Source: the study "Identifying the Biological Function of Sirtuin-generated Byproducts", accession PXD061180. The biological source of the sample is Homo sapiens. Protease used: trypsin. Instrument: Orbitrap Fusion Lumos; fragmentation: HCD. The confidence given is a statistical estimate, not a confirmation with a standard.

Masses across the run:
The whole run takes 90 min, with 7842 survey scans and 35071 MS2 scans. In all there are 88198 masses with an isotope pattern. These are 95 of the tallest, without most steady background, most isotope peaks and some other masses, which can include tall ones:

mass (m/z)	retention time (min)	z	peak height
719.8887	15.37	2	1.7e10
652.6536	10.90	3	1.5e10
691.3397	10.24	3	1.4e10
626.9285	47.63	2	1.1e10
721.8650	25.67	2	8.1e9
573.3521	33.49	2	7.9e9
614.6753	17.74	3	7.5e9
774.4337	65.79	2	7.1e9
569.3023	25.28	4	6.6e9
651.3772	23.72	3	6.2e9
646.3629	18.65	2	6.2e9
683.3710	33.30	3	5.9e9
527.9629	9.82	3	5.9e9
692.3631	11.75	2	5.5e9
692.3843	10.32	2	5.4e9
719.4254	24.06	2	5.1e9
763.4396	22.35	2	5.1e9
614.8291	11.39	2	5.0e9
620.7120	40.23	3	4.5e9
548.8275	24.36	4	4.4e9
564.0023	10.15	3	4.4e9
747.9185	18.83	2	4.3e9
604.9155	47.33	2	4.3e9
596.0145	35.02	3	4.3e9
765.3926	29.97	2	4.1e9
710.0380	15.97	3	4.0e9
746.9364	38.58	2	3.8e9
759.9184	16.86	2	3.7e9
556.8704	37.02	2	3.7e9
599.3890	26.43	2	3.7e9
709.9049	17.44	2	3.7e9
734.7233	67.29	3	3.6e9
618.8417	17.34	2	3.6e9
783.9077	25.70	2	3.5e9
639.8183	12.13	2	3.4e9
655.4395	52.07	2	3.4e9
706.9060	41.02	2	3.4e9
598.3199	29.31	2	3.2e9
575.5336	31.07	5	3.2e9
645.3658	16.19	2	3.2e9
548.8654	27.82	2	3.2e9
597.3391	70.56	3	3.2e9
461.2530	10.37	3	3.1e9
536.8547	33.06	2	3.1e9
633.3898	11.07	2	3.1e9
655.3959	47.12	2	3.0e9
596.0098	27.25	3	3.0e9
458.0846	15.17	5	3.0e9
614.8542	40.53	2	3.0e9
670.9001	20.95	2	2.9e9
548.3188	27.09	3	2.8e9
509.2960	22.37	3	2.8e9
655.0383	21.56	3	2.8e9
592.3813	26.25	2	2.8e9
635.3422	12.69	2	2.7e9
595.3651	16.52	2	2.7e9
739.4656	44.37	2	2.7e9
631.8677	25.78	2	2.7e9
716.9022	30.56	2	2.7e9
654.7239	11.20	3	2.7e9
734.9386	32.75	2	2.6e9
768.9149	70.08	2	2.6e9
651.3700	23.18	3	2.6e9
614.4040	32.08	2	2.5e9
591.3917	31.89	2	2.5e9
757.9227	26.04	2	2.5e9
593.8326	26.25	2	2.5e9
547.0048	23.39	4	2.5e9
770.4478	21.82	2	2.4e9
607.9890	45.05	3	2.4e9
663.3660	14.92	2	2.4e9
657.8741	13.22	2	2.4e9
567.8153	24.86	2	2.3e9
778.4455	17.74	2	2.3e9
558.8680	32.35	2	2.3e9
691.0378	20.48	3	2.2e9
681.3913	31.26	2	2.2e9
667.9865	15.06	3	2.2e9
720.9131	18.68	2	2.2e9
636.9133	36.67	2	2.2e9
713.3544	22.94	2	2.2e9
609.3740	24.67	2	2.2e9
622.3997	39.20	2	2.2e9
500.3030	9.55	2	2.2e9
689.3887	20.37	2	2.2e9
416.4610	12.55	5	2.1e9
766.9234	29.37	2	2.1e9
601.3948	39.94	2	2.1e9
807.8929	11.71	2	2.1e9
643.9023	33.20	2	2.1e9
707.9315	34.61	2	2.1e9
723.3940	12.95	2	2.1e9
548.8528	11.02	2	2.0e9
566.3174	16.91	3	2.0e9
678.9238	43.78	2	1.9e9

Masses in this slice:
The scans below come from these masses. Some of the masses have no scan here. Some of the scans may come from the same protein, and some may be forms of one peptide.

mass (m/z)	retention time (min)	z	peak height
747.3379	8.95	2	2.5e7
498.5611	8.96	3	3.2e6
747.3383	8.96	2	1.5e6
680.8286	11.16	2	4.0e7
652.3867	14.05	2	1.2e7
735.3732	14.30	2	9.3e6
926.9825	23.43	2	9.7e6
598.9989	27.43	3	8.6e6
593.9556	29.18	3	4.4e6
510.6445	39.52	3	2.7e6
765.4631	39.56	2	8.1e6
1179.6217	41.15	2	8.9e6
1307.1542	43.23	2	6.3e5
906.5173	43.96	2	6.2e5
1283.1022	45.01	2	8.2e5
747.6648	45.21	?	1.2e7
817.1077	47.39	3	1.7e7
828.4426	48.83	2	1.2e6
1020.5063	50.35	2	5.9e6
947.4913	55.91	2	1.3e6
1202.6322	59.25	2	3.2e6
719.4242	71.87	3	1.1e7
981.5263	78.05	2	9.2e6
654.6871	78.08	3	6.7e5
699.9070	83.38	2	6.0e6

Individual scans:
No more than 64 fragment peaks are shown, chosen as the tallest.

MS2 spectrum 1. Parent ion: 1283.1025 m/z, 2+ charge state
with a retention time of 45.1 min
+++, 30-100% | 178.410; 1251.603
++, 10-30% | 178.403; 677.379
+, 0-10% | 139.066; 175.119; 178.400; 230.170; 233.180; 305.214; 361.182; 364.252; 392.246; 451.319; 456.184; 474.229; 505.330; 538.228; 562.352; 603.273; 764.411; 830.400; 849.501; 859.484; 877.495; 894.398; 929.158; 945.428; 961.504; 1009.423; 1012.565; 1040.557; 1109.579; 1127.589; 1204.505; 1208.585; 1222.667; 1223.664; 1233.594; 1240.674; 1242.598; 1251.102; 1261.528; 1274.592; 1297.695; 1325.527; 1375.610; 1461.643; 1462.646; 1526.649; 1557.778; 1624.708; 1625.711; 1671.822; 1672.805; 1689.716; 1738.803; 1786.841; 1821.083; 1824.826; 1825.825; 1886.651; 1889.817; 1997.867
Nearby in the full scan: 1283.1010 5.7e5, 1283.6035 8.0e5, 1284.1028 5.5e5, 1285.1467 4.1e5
Putative IDs:
* (+304.21)-SLGDSIYSIGGSDDNIESM(+15.99)ER - almost certain
Peaks accounted for: y1 (175.119), cleaved tag (305.214), a1 (364.252), b1 (392.246), y4-CH4SO (474.229), b2 (505.330), y4 (538.228), b3 (562.352), y5-CH4SO (603.273), b4 (677.379), b5 (764.411), y7-CH4SO (830.400), a6 (849.501), b6-H2O (859.484), b6 (877.495), y7 (894.398), y8-CH4SO (945.428), y8 (1009.423), a7 (1012.565), b7 (1040.557), b8-H2O (1109.579), b8 (1127.589), y11-CH4SO (1204.505), b9-H2O (1222.667), b9 (1240.674), precursor-CH4SO(2+) (1251.102), y12-CH4SO (1261.528), precursor-NH3(2+) (1274.592), b10 (1297.695), y12 (1325.527), y14-CH4SO (1461.643), y14-CH4SO M+1 (1462.646), y15-CH4SO (1624.708), y17-CH4SO (1824.826), y17-CH4SO M+1 (1825.825)

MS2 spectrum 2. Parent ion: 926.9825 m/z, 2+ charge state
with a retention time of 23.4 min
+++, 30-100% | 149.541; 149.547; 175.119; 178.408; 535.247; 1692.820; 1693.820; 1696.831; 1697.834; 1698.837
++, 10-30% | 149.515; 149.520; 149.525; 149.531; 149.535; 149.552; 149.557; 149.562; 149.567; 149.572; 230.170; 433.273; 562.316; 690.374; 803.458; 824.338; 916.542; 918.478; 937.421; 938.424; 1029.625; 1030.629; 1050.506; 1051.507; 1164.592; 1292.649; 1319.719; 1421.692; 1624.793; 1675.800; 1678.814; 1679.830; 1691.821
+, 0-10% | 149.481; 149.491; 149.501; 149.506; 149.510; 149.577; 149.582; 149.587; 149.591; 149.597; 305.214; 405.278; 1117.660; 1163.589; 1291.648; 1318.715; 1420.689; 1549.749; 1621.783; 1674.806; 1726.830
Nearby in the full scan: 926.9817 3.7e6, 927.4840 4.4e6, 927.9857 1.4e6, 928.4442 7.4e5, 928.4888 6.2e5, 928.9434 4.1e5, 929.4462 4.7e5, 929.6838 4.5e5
Putative IDs:
* (+304.21)-QEQLLLSSDSASDR - almost certain
Peaks accounted for: y1 (175.119), cleaved tag (305.214), a1 (405.278), b1 (433.273), y5 (535.247), b2 (562.316), b3 (690.374), b4 (803.458), y8 (824.338), b5 (916.542), y9 (937.421), y9 M+1 (938.424), b6 (1029.625), b6 M+1 (1030.629), y10 (1050.506), y11 (1163.589), y12 (1291.648), b9 (1318.715), y13 (1420.689)

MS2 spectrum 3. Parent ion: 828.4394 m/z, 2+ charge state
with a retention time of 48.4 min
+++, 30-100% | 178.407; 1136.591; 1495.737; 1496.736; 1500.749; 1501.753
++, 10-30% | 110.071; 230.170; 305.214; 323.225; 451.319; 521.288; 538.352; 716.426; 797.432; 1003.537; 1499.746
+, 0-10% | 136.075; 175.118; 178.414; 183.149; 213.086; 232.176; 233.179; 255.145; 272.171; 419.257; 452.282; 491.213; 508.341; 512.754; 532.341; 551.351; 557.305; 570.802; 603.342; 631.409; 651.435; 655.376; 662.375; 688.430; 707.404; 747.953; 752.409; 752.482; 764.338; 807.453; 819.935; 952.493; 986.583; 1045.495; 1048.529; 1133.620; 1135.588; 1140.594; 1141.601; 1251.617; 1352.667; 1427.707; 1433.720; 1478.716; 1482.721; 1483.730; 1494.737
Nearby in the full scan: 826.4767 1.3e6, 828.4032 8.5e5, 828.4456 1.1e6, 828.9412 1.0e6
Putative IDs:
* (+304.21)-TDSWSYVAGLPR - highly likely
Peaks accounted for: immonium Y (136.075), y1 (175.118), y2-NH3 (255.145), y2 (272.171), cleaved tag (305.214), b2 (521.288), precursor-NH3(2+) (819.935), y10 (1135.588)

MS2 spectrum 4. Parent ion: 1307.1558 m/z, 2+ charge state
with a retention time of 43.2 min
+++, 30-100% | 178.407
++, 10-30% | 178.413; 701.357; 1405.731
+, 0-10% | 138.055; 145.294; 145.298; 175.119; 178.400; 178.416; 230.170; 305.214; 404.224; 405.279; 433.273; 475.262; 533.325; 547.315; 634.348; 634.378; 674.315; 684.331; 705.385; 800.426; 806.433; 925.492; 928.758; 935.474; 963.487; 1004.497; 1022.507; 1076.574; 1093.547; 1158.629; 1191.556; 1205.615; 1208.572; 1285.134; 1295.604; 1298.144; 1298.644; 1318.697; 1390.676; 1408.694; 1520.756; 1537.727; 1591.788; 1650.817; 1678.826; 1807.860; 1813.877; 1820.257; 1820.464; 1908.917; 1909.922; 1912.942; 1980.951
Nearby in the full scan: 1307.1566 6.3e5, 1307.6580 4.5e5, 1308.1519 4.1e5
Putative IDs:
* (+304.21)-QNSATESADSIEIYVPEAQTR - almost certain
Peaks accounted for: y1 (175.119), cleaved tag (305.214), y3 (404.224), a1 (405.279), b1 (433.273), y4 (475.262), b2 (547.315), b3 (634.348), y6-NH3 (684.331), y6 (701.357), b4 (705.385), y7 (800.426), b5 (806.433), b6 (935.474), y8 (963.487), b7-H2O (1004.497), b7 (1022.507), y9 (1076.574), b8 (1093.547), y10 (1205.615), b9 (1208.572), b10 (1295.604), precursor-H2O(2+) (1298.144), precursor-NH3(2+) (1298.644), y11 (1318.697), b11-H2O (1390.676), y12 (1405.731), b11 (1408.694), y13 (1520.756), b12 (1537.727), y14 (1591.788), b13 (1650.817), y15 (1678.826), y16 (1807.860), b14 (1813.877), y17 (1908.917), y17 M+1 (1909.922), b15 (1912.942)

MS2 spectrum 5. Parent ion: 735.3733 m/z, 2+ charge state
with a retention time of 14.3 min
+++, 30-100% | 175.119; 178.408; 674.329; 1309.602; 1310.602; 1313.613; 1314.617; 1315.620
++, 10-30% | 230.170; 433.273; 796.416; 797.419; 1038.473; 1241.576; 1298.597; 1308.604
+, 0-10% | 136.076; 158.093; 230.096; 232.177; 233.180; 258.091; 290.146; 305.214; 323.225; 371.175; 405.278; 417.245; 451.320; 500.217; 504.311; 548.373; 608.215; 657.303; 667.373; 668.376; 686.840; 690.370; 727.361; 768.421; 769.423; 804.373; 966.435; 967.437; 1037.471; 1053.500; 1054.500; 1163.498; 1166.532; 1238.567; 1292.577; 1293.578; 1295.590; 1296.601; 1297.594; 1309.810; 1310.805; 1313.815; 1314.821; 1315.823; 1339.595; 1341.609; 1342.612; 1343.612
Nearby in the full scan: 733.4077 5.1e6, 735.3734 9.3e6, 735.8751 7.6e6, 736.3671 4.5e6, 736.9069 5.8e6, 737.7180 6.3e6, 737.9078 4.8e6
Putative IDs:
* (+304.21)-QAYEPC(+57.02)LER - almost certain
Peaks accounted for: immonium Y (136.076), y1-NH3 (158.093), y1 (175.119), cleaved tag (305.214), a1 (405.278), y3 (417.245), b1 (433.273), b2 (504.311), y5-NH3 (657.303), b3 (667.373), y5 (674.329), a4 (768.421), b4 (796.416), b4 M+1 (797.419), y7 (966.435), y8 (1037.471), b6 (1053.500)

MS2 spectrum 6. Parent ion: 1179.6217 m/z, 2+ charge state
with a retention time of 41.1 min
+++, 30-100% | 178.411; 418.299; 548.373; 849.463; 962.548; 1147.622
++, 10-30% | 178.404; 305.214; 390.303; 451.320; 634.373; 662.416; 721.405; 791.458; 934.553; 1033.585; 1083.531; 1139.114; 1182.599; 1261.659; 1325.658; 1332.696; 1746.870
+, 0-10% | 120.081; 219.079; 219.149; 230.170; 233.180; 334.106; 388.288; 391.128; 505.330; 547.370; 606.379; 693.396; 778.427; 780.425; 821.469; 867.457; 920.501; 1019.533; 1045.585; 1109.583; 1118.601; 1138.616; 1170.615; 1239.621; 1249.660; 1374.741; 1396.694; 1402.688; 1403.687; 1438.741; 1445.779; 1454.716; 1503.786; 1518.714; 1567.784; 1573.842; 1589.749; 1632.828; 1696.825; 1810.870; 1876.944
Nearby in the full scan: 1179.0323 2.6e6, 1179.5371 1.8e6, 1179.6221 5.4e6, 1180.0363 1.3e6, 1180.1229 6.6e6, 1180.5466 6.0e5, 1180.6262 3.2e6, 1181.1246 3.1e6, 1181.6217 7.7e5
Putative IDs:
* (+304.21)-LSESGAIM(+15.99)TDLEENPK(+304.21) - almost certain
Peaks accounted for: cleaved tag (305.214), a1 (390.303), b1 (418.299), y1 (451.320), b2 (505.330), y2 (548.373), a3 (606.379), b3 (634.373), y3 (662.416), b4 (721.405), b5 (778.427), y4 (791.458), a6 (821.469), b6 (849.463), y5 (920.501), a7 (934.553), b7 (962.548), y6 (1033.585), b8-CH4SO (1045.585), b8 (1109.583), precursor-CH4SO(2+) (1147.622), precursor-H2O(2+) (1170.615), y8 (1249.660), b10-CH4SO (1261.659), b10 (1325.658), y9-CH4SO (1332.696), b11-CH4SO (1374.741), y9 (1396.694), b11 (1438.741), y10-CH4SO (1445.779), b12-CH4SO (1503.786), b12 (1567.784), y12-CH4SO (1573.842), b13-CH4SO (1632.828), b13 (1696.825), b14-CH4SO (1746.870), b14 (1810.870), y15-CH4SO (1876.944)

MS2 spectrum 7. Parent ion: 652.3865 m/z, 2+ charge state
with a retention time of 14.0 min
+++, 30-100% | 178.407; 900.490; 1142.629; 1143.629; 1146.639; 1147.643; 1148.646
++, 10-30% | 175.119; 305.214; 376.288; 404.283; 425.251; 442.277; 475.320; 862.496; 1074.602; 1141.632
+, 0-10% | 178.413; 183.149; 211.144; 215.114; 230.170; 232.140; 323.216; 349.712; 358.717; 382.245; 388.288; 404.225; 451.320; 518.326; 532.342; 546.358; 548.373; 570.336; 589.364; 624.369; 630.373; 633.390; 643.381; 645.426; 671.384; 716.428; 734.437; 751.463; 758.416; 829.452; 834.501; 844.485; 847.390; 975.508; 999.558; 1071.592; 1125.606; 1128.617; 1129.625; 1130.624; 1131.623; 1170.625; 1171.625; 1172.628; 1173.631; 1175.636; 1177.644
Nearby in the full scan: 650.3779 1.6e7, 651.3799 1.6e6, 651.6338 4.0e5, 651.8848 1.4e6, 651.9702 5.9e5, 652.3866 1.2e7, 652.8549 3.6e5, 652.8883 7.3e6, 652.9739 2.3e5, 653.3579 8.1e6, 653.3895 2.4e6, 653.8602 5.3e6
Putative IDs:
* (+304.21)-VAASTQPLGR - almost certain
Peaks accounted for: y1 (175.119), y2-NH3 (215.114), y2 (232.140), cleaved tag (305.214), a1 (376.288), b1 (404.283), y4-NH3 (425.251), y4 (442.277), b2 (475.320), b3 (546.358), y5 (570.336), b4 (633.390), precursor-H2O(2+) (643.381), y6 (671.384), b5-H2O (716.428), b5 (734.437), y7 (758.416), y8 (829.452), a6 (834.501), b6-H2O (844.485), b6 (862.496), y9 (900.490)

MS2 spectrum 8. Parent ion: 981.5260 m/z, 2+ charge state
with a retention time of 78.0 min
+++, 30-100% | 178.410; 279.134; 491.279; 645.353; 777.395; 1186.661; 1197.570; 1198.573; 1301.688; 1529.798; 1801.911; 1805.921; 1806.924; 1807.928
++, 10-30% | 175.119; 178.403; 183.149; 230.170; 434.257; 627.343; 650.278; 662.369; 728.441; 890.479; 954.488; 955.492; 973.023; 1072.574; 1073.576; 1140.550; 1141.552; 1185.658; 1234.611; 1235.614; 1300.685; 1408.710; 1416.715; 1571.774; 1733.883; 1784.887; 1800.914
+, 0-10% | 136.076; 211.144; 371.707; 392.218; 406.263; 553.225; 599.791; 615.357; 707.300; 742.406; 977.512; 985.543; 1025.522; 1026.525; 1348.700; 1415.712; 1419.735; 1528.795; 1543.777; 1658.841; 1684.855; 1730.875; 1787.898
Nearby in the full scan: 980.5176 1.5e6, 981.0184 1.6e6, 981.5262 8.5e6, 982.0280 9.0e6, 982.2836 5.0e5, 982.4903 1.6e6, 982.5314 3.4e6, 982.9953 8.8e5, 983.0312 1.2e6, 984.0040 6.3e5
Putative IDs:
* (+304.21)-ELDDISQEIAQLQR - almost certain
Peaks accounted for: y1 (175.119), a1 (406.263), b1 (434.257), y5 (615.357), b3 (662.369), y6 (728.441), b4 (777.395), b5 (890.479), b6 (977.512), y8 (985.543), y9 (1072.574), y9 M+1 (1073.576), y10 (1185.658), b8 (1234.611), b8 M+1 (1235.614), y11 (1300.685), y12 (1415.712), y13 (1528.795)

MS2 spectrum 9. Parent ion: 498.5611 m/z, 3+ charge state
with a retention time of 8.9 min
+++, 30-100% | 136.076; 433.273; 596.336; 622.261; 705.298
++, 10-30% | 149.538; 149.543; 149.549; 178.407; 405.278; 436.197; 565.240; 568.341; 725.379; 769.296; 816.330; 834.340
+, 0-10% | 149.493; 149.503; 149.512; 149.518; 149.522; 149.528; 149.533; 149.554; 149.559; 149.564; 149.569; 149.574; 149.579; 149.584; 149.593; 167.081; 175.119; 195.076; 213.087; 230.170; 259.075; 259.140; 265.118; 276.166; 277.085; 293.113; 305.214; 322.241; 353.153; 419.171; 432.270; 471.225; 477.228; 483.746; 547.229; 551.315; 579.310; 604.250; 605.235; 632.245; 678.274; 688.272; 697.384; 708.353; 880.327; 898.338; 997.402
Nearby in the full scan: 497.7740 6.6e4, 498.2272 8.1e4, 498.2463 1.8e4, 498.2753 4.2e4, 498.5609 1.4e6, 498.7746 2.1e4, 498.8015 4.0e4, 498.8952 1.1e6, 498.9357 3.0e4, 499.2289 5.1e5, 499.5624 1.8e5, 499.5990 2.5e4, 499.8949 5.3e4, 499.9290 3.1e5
Putative IDs:
* (+304.21)-QYEM(+15.99)GEC(+57.02)TR - almost certain
Peaks accounted for: immonium Y (136.076), y1 (175.119), int(EM(+15.99)-H2O) (259.075), y2-NH3 (259.140), int(YE-CO) (265.118), y2 (276.166), int(EM(+15.99)) (277.085), int(YE) (293.113), cleaved tag (305.214), a1 (405.278), y3-NH3 (419.171), b1 (433.273), y3 (436.197), precursor-CH4SO(3+) (477.228), y4-H2O (547.229), y4 (565.240), a2 (568.341), b2-NH3 (579.310), b2 (596.336), y5-H2O (604.250), y5-NH3 (605.235), y5 (622.261), a3 (697.384), y6-CH4SO (705.298), b3-NH3 (708.353), b3 (725.379), y6 (769.296), y7-CH4SO (834.340), y7-H2O (880.327), y7 (898.338), y8-CH4SO (997.402)

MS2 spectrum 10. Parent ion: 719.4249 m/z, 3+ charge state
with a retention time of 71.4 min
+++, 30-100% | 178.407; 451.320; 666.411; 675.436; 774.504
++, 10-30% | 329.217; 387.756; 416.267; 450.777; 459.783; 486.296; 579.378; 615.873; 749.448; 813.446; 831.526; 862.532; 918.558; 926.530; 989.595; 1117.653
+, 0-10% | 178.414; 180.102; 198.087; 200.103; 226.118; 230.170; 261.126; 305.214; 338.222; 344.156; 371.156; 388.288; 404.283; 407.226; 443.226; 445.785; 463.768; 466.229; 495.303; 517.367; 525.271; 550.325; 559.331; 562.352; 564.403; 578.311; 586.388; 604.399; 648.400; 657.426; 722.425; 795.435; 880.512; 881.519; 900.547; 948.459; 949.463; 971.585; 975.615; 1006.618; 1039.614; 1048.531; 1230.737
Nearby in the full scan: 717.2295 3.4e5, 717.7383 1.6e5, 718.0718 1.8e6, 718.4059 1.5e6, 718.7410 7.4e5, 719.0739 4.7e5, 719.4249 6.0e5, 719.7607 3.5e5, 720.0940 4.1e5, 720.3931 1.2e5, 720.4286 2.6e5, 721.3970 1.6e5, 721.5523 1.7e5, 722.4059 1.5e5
Putative IDs:
* (+304.21)-VLSAVGSAQLLM(+15.99)SQK(+304.21) - almost certain
Peaks accounted for: int(AQ) (200.103), int(LM(+15.99)) (261.126), cleaved tag (305.214), int(GSAQ) (344.156), b1 (404.283), y4(2+) (407.226), y1 (451.320), y5(2+) (463.768), b2 (517.367), y2-NH3 (562.352), y2 (579.378), b3-H2O (586.388), b3 (604.399), y3-H2O (648.400), b4-H2O (657.426), y3 (666.411), b4 (675.436), y4-CH4SO (749.448), b5 (774.504), y4-H2O (795.435), y4 (813.446), b6 (831.526), y5-CH4SO (862.532), b7-H2O (900.547), b7 (918.558), y5 (926.530), b8-H2O (971.585), y6-CH4SO (975.615), b8 (989.595), y6 (1039.614), b9 (1117.653), b10 (1230.737)

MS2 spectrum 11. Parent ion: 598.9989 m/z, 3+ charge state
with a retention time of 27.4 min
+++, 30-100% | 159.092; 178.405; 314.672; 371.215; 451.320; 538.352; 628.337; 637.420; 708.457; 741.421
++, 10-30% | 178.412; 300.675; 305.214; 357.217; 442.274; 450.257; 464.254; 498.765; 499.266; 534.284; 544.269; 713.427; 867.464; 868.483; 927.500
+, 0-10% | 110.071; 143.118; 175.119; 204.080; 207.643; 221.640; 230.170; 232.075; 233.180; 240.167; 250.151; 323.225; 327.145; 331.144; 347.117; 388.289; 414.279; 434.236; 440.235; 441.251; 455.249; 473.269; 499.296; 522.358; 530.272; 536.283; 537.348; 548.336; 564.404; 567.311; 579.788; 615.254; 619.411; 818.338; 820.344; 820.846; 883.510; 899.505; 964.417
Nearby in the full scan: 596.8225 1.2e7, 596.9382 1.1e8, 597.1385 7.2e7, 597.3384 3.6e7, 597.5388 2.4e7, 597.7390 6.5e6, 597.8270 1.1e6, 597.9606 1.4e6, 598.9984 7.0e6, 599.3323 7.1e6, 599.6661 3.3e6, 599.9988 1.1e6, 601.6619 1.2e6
Putative IDs:
* (+304.21)-HGELWC(+57.02)AVSK(+304.21) - almost certain
Peaks accounted for: immonium H (110.071), immonium W (159.092), int(C(+57.02)A-CO) (204.080), b1(2+) (221.640), int(C(+57.02)A) (232.075), b2(2+) (250.151), cleaved tag (305.214), b3(2+) (314.672), int(C(+57.02)AV) (331.144), int(WC(+57.02)) (347.117), b4(2+) (371.215), a1 (414.279), b1 (442.274), y1 (451.320), b5-H2O(2+) (455.249), b5(2+) (464.254), b2 (499.296), y2 (538.352), b6(2+) (544.269), b7(2+) (579.788), y3-H2O (619.411), b3 (628.337), y3 (637.420), y4 (708.457), a4 (713.427), b4 (741.421), y5 (868.483), a5 (899.505), b5 (927.500)

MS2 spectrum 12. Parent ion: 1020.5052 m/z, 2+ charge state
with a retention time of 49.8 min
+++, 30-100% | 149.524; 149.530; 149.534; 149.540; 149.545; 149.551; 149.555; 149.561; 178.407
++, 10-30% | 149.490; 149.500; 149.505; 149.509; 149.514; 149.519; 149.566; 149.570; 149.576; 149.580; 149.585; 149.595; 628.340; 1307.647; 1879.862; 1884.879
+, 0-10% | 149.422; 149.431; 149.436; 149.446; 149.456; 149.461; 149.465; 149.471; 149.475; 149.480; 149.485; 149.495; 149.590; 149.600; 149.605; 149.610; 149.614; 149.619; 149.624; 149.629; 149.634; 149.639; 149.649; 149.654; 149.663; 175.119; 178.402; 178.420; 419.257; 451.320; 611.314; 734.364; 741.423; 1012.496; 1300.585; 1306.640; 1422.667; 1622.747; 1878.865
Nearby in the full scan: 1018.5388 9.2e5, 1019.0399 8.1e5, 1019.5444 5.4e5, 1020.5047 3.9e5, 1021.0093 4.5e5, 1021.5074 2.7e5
Putative IDs:
* (+304.21)-NAEDC(+57.02)LYELPENIR - highly likely
Peaks accounted for: y1 (175.119), b1 (419.257), y5-NH3 (611.314), y5 (628.340), b4 (734.364), y6 (741.423), y10 (1306.640)

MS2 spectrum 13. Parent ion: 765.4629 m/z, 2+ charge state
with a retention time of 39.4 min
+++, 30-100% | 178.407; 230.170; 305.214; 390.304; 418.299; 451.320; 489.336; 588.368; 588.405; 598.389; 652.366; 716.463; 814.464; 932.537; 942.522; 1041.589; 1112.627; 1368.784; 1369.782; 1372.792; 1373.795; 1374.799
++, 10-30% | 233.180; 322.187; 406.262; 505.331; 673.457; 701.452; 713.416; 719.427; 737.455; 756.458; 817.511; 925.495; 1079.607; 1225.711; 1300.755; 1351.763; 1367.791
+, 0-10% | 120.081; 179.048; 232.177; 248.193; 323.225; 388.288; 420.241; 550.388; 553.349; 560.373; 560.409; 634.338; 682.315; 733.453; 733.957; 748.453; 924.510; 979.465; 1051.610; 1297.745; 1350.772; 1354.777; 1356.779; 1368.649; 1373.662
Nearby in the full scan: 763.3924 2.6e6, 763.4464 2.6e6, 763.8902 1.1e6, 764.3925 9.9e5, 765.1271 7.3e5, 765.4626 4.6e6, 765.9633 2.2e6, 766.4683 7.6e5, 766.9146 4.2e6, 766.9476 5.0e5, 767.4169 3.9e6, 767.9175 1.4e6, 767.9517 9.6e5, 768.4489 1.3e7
Putative IDs:
* (+304.21)-IAVQTDFK(+304.21) - almost certain
Peaks accounted for: immonium F (120.081), cleaved tag (305.214), a1 (390.304), b1 (418.299), y1 (451.320), b2 (489.336), a3 (560.409), b3 (588.405), y2 (598.389), y3 (713.416), b4 (716.463), precursor-H2O(2+) (756.458), y4 (814.464), b5 (817.511), y5-H2O (924.510), y5-NH3 (925.495), b6 (932.537), y5 (942.522), y6 (1041.589), a7 (1051.610), b7 (1079.607), y7 (1112.627)

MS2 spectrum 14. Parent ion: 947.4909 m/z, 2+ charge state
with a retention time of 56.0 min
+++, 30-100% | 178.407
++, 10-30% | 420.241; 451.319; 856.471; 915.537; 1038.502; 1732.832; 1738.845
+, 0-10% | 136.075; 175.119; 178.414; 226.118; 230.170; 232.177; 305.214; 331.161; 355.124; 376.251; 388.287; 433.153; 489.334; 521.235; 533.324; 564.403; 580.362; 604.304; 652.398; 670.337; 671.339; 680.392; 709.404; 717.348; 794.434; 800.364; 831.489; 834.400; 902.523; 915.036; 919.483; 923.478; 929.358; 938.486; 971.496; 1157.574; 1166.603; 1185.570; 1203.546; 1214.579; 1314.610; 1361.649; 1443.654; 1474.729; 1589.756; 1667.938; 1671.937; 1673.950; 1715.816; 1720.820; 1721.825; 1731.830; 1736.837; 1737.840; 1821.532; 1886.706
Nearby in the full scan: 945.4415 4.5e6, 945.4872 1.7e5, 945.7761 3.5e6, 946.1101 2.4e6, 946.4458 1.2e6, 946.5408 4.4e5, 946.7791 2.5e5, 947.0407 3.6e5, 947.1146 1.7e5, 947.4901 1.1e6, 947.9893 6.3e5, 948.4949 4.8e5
Putative IDs:
* (+304.21)-DLFNEDFEEK(+304.21) - almost certain
Peaks accounted for: cleaved tag (305.214), b1 (420.241), y1 (451.319), b2 (533.324), y2 (580.362), a3 (652.398), b3 (680.392), y3 (709.404), b4 (794.434), y4 (856.471), b5 (923.478), precursor-H2O(2+) (938.486), y5 (971.496), b6 (1038.502), a7 (1157.574), b7 (1185.570), y7 (1214.579), b8 (1314.610), y8 (1361.649), b9 (1443.654), y9 (1474.729)

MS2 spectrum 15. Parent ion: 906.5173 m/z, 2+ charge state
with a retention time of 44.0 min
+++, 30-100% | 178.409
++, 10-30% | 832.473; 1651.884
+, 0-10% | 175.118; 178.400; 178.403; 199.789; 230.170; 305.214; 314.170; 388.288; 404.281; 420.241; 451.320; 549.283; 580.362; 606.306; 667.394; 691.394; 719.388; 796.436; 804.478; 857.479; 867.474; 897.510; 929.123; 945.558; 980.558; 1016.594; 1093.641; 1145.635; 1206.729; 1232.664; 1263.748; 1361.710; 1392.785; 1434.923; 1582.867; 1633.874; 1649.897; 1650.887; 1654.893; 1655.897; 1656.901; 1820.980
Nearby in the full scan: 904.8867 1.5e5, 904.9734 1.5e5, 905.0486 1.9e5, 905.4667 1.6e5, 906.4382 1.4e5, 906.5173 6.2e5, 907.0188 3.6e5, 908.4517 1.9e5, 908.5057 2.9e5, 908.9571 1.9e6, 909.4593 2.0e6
Putative IDs:
* (+304.21)-DEGLLLAESEK(+304.21) - almost certain
Peaks accounted for: cleaved tag (305.214), int(LAE) (314.170), b1 (420.241), y1 (451.320), b2 (549.283), y2 (580.362), b3 (606.306), y3 (667.394), a4 (691.394), b4 (719.388), y4 (796.436), a5 (804.478), b5 (832.473), y5 (867.474), precursor-H2O(2+) (897.510), b6 (945.558), y6 (980.558), b7 (1016.594), y7 (1093.641), b8 (1145.635), y8 (1206.729), b9 (1232.664), y9 (1263.748), b10 (1361.710), y10 (1392.785)

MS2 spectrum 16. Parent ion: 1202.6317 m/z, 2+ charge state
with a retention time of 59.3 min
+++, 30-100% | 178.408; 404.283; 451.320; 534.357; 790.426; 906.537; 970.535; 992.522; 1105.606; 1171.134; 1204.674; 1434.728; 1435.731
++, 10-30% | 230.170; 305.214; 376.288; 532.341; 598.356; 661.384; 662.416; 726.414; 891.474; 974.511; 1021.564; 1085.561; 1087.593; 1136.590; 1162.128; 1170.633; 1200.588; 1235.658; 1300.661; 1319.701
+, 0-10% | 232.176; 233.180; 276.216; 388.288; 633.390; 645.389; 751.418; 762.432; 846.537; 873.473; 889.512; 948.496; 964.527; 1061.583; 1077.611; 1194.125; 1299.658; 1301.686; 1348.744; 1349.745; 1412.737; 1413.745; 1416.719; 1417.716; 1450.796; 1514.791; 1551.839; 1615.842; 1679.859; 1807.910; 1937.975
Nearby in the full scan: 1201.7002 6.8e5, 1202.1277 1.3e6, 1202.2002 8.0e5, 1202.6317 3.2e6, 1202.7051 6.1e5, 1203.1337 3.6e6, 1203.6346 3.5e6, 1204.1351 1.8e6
Putative IDs:
* (+304.21)-VQEETTLVDDPFQM(+15.99)K(+304.21) - almost certain
Peaks accounted for: cleaved tag (305.214), a1 (376.288), b1 (404.283), y1 (451.320), b2 (532.341), y2-CH4SO (534.357), y2 (598.356), a3 (633.390), b3 (661.384), y3-CH4SO (662.416), y3 (726.414), a4 (762.432), b4 (790.426), b5 (891.474), y5-CH4SO (906.537), a6 (964.527), y5 (970.535), b6-H2O (974.511), b6 (992.522), y6-CH4SO (1021.564), a7 (1077.611), y6 (1085.561), b7-H2O (1087.593), b7 (1105.606), y7-CH4SO (1136.590), precursor-CH4SO(2+) (1170.633), precursor-NH3(2+) (1194.125), y7 (1200.588), b8 (1204.674), y8-CH4SO (1235.658), y8 (1299.658), y8 M+1 (1300.661), b9-H2O (1301.686), b9 (1319.701), y9-CH4SO (1348.744), y9-CH4SO M+1 (1349.745), y9 (1412.737), y9 M+1 (1413.745), b10-H2O (1416.719), b10-H2O M+1 (1417.716), b10 (1434.728), b10 M+1 (1435.731)

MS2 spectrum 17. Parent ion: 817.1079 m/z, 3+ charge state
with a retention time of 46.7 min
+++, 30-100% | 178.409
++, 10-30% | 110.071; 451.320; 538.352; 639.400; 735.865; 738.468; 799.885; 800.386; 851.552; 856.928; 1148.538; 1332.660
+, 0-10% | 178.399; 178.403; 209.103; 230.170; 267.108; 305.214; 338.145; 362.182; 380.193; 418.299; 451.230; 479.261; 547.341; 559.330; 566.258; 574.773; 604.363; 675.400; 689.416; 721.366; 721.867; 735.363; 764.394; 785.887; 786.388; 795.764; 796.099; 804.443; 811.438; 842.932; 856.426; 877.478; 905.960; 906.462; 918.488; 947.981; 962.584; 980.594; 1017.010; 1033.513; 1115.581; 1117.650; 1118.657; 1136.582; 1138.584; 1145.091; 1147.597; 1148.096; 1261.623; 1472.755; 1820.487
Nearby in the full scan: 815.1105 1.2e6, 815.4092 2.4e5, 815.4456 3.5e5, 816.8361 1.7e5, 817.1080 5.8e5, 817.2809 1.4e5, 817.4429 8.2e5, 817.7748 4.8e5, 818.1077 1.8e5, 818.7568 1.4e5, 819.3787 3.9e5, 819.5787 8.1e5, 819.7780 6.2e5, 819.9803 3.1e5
Putative IDs:
* (+304.21)-LEQENDDLAHELVTSK(+304.21) - almost certain
Peaks accounted for: immonium H (110.071), int(AH) (209.103), int(HE) (267.108), cleaved tag (305.214), int(AHE) (338.145), int(HEL-H2O) (362.182), int(HEL) (380.193), b1 (418.299), int(LAHE) (451.230), y1 (451.320), int(HELV) (479.261), y2 (538.352), b2 (547.341), y7(2+) (559.330), y3 (639.400), b3 (675.400), b10(2+) (735.363), b10(2+) M+1 (735.865), y4 (738.468), b11(2+) (799.885), b11(2+) M+1 (800.386), b4 (804.443), precursor-NH3(3+) (811.438), y5 (851.552), b12(2+) (856.426), b12(2+) M+1 (856.928), b13(2+) (905.960), b13(2+) M+1 (906.462), b5 (918.488), y6-H2O (962.584), y6 (980.594), b6 (1033.513), y7 (1117.650), b7 (1148.538), b8 (1261.623), b9 (1332.660)

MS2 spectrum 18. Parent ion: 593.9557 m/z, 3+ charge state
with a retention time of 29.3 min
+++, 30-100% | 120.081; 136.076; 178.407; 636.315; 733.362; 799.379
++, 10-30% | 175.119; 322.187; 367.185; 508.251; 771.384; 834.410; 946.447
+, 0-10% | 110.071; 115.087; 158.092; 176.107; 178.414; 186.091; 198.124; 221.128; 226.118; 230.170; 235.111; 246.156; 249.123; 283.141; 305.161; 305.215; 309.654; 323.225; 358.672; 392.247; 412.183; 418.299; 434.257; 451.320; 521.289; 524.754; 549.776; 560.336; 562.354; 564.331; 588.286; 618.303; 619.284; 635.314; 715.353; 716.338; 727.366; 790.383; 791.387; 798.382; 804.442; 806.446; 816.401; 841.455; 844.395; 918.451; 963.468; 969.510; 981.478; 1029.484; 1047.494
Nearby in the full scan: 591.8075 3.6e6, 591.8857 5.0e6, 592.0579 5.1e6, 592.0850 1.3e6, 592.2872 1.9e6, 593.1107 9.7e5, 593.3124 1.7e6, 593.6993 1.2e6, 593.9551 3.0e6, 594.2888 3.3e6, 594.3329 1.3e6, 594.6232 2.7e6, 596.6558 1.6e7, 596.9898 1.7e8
Putative IDs:
* (+304.21)-ESDYFTPQGEFR - almost certain
Peaks accounted for: immonium F (120.081), immonium Y (136.076), y1-NH3 (158.092), y1 (175.119), int(FT-CO) (221.128), y3(2+) (226.118), int(FT) (249.123), int(PQG) (283.141), y2-NH3 (305.161), cleaved tag (305.215), y5-H2O(2+) (309.654), y2 (322.187), y6-NH3(2+) (358.672), y6(2+) (367.185), int(PQGE) (412.183), b1 (434.257), y4 (508.251), b2 (521.289), b3-H2O (618.303), y5-NH3 (619.284), b3 (636.315), y6-H2O (715.353), y6-NH3 (716.338), y6 (733.362), a4 (771.384), b4 (799.379), y7-H2O (816.401), y7 (834.410), a5 (918.451), b5 (946.447), y8-H2O (963.468), y8 (981.478), b6-H2O (1029.484), b6 (1047.494)

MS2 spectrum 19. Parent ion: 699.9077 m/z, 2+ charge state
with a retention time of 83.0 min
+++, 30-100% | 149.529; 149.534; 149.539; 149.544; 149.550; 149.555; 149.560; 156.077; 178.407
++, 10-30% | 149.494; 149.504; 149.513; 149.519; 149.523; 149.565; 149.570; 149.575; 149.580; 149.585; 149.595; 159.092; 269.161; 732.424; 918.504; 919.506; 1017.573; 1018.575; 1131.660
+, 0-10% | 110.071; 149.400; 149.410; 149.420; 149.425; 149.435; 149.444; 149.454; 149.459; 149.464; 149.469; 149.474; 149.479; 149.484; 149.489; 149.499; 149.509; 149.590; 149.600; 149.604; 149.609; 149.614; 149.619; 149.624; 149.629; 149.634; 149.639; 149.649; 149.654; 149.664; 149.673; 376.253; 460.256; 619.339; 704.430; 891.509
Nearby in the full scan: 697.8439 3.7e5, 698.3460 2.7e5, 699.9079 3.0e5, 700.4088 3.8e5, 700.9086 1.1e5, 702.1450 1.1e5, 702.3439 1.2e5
Putative IDs:
* (+304.21)-AGEGLWVILH - highly likely
Peaks accounted for: immonium H (110.071), y1 (156.077), immonium W (159.092), y2 (269.161), b1 (376.253), b4 (619.339), a5 (704.430), b5 (732.424), b6 (918.504), b7 (1017.573)

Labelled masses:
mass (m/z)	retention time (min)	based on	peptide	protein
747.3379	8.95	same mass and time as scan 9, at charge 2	(+304.21)-QYEM(+15.99)GEC(+57.02)TR	U2AF1 (or a close relative)
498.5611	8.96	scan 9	(+304.21)-QYEM(+15.99)GEC(+57.02)TR	U2AF1 (or a close relative)
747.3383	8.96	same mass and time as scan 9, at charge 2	(+304.21)-QYEM(+15.99)GEC(+57.02)TR	U2AF1 (or a close relative)
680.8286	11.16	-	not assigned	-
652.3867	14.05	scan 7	(+304.21)-VAASTQPLGR	RNF214
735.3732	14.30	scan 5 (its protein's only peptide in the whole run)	(+304.21)-QAYEPC(+57.02)LER	MYO1B (rests on one peptide)
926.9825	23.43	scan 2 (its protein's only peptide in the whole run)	(+304.21)-QEQLLLSSDSASDR	ARHGEF16 (rests on one peptide)
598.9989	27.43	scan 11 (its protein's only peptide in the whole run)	(+304.21)-HGELWC(+57.02)AVSK(+304.21)	PRPF6 (rests on one peptide)
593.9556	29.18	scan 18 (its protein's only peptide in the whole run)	(+304.21)-ESDYFTPQGEFR	STT3B (rests on one peptide)
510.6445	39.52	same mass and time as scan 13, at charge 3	(+304.21)-IAVQTDFK(+304.21)	RNF214
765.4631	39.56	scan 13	(+304.21)-IAVQTDFK(+304.21)	RNF214
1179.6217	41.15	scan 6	(+304.21)-LSESGAIM(+15.99)TDLEENPK(+304.21)	PDCL3
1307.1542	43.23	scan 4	(+304.21)-QNSATESADSIEIYVPEAQTR	DLGAP4
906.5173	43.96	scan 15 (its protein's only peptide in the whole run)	(+304.21)-DEGLLLAESEK(+304.21)	CROCC (rests on one peptide)
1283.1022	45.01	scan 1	(+304.21)-SLGDSIYSIGGSDDNIESM(+15.99)ER	KLHL36
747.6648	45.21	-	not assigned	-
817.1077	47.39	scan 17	(+304.21)-LEQENDDLAHELVTSK(+304.21)	RABGAP1 (or a close relative)
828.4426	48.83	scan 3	(+304.21)-TDSWSYVAGLPR	KLHL36
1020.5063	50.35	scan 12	(+304.21)-NAEDC(+57.02)LYELPENIR	C9orf78
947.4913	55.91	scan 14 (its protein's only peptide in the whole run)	(+304.21)-DLFNEDFEEK(+304.21)	MAML1 (or a close relative) (rests on one peptide)
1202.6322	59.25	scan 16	(+304.21)-VQEETTLVDDPFQM(+15.99)K(+304.21)	C9orf78
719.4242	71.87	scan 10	(+304.21)-VLSAVGSAQLLM(+15.99)SQK(+304.21)	DLGAP4
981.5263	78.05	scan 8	(+304.21)-ELDDISQEIAQLQR	EPS15L1
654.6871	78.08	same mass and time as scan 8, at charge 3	(+304.21)-ELDDISQEIAQLQR	EPS15L1
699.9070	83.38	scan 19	(+304.21)-AGEGLWVILH	PDCL3

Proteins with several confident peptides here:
- Scans 1 and 3: 2 peptides of Kelch-like protein 36 (KLHL36, Q8N4N3). These scans cover residues 421-432 and 490-510 of its 616 residues.
- Scans 4 and 10: 2 peptides of Disks large-associated protein 4 (DLGAP4, Q9Y2H0). These scans cover residues 842-856 and 971-991 of its 992 residues.
- Scans 6 and 19: 2 peptides of Phosducin-like protein 3 (PDCL3, Q9H2J4). These scans cover residues 109-118 and 198-213 of its 239 residues.
- Scans 7 and 13: 2 peptides of RING finger protein 214 (RNF214, Q8ND24). These scans cover residues 203-210 and 610-619 of its 703 residues.
- Scans 12 and 16: 2 peptides of Splicing factor C9orf78 (C9orf78, Q9NZ63). These scans cover residues 58-72 and 141-154 of its 289 residues.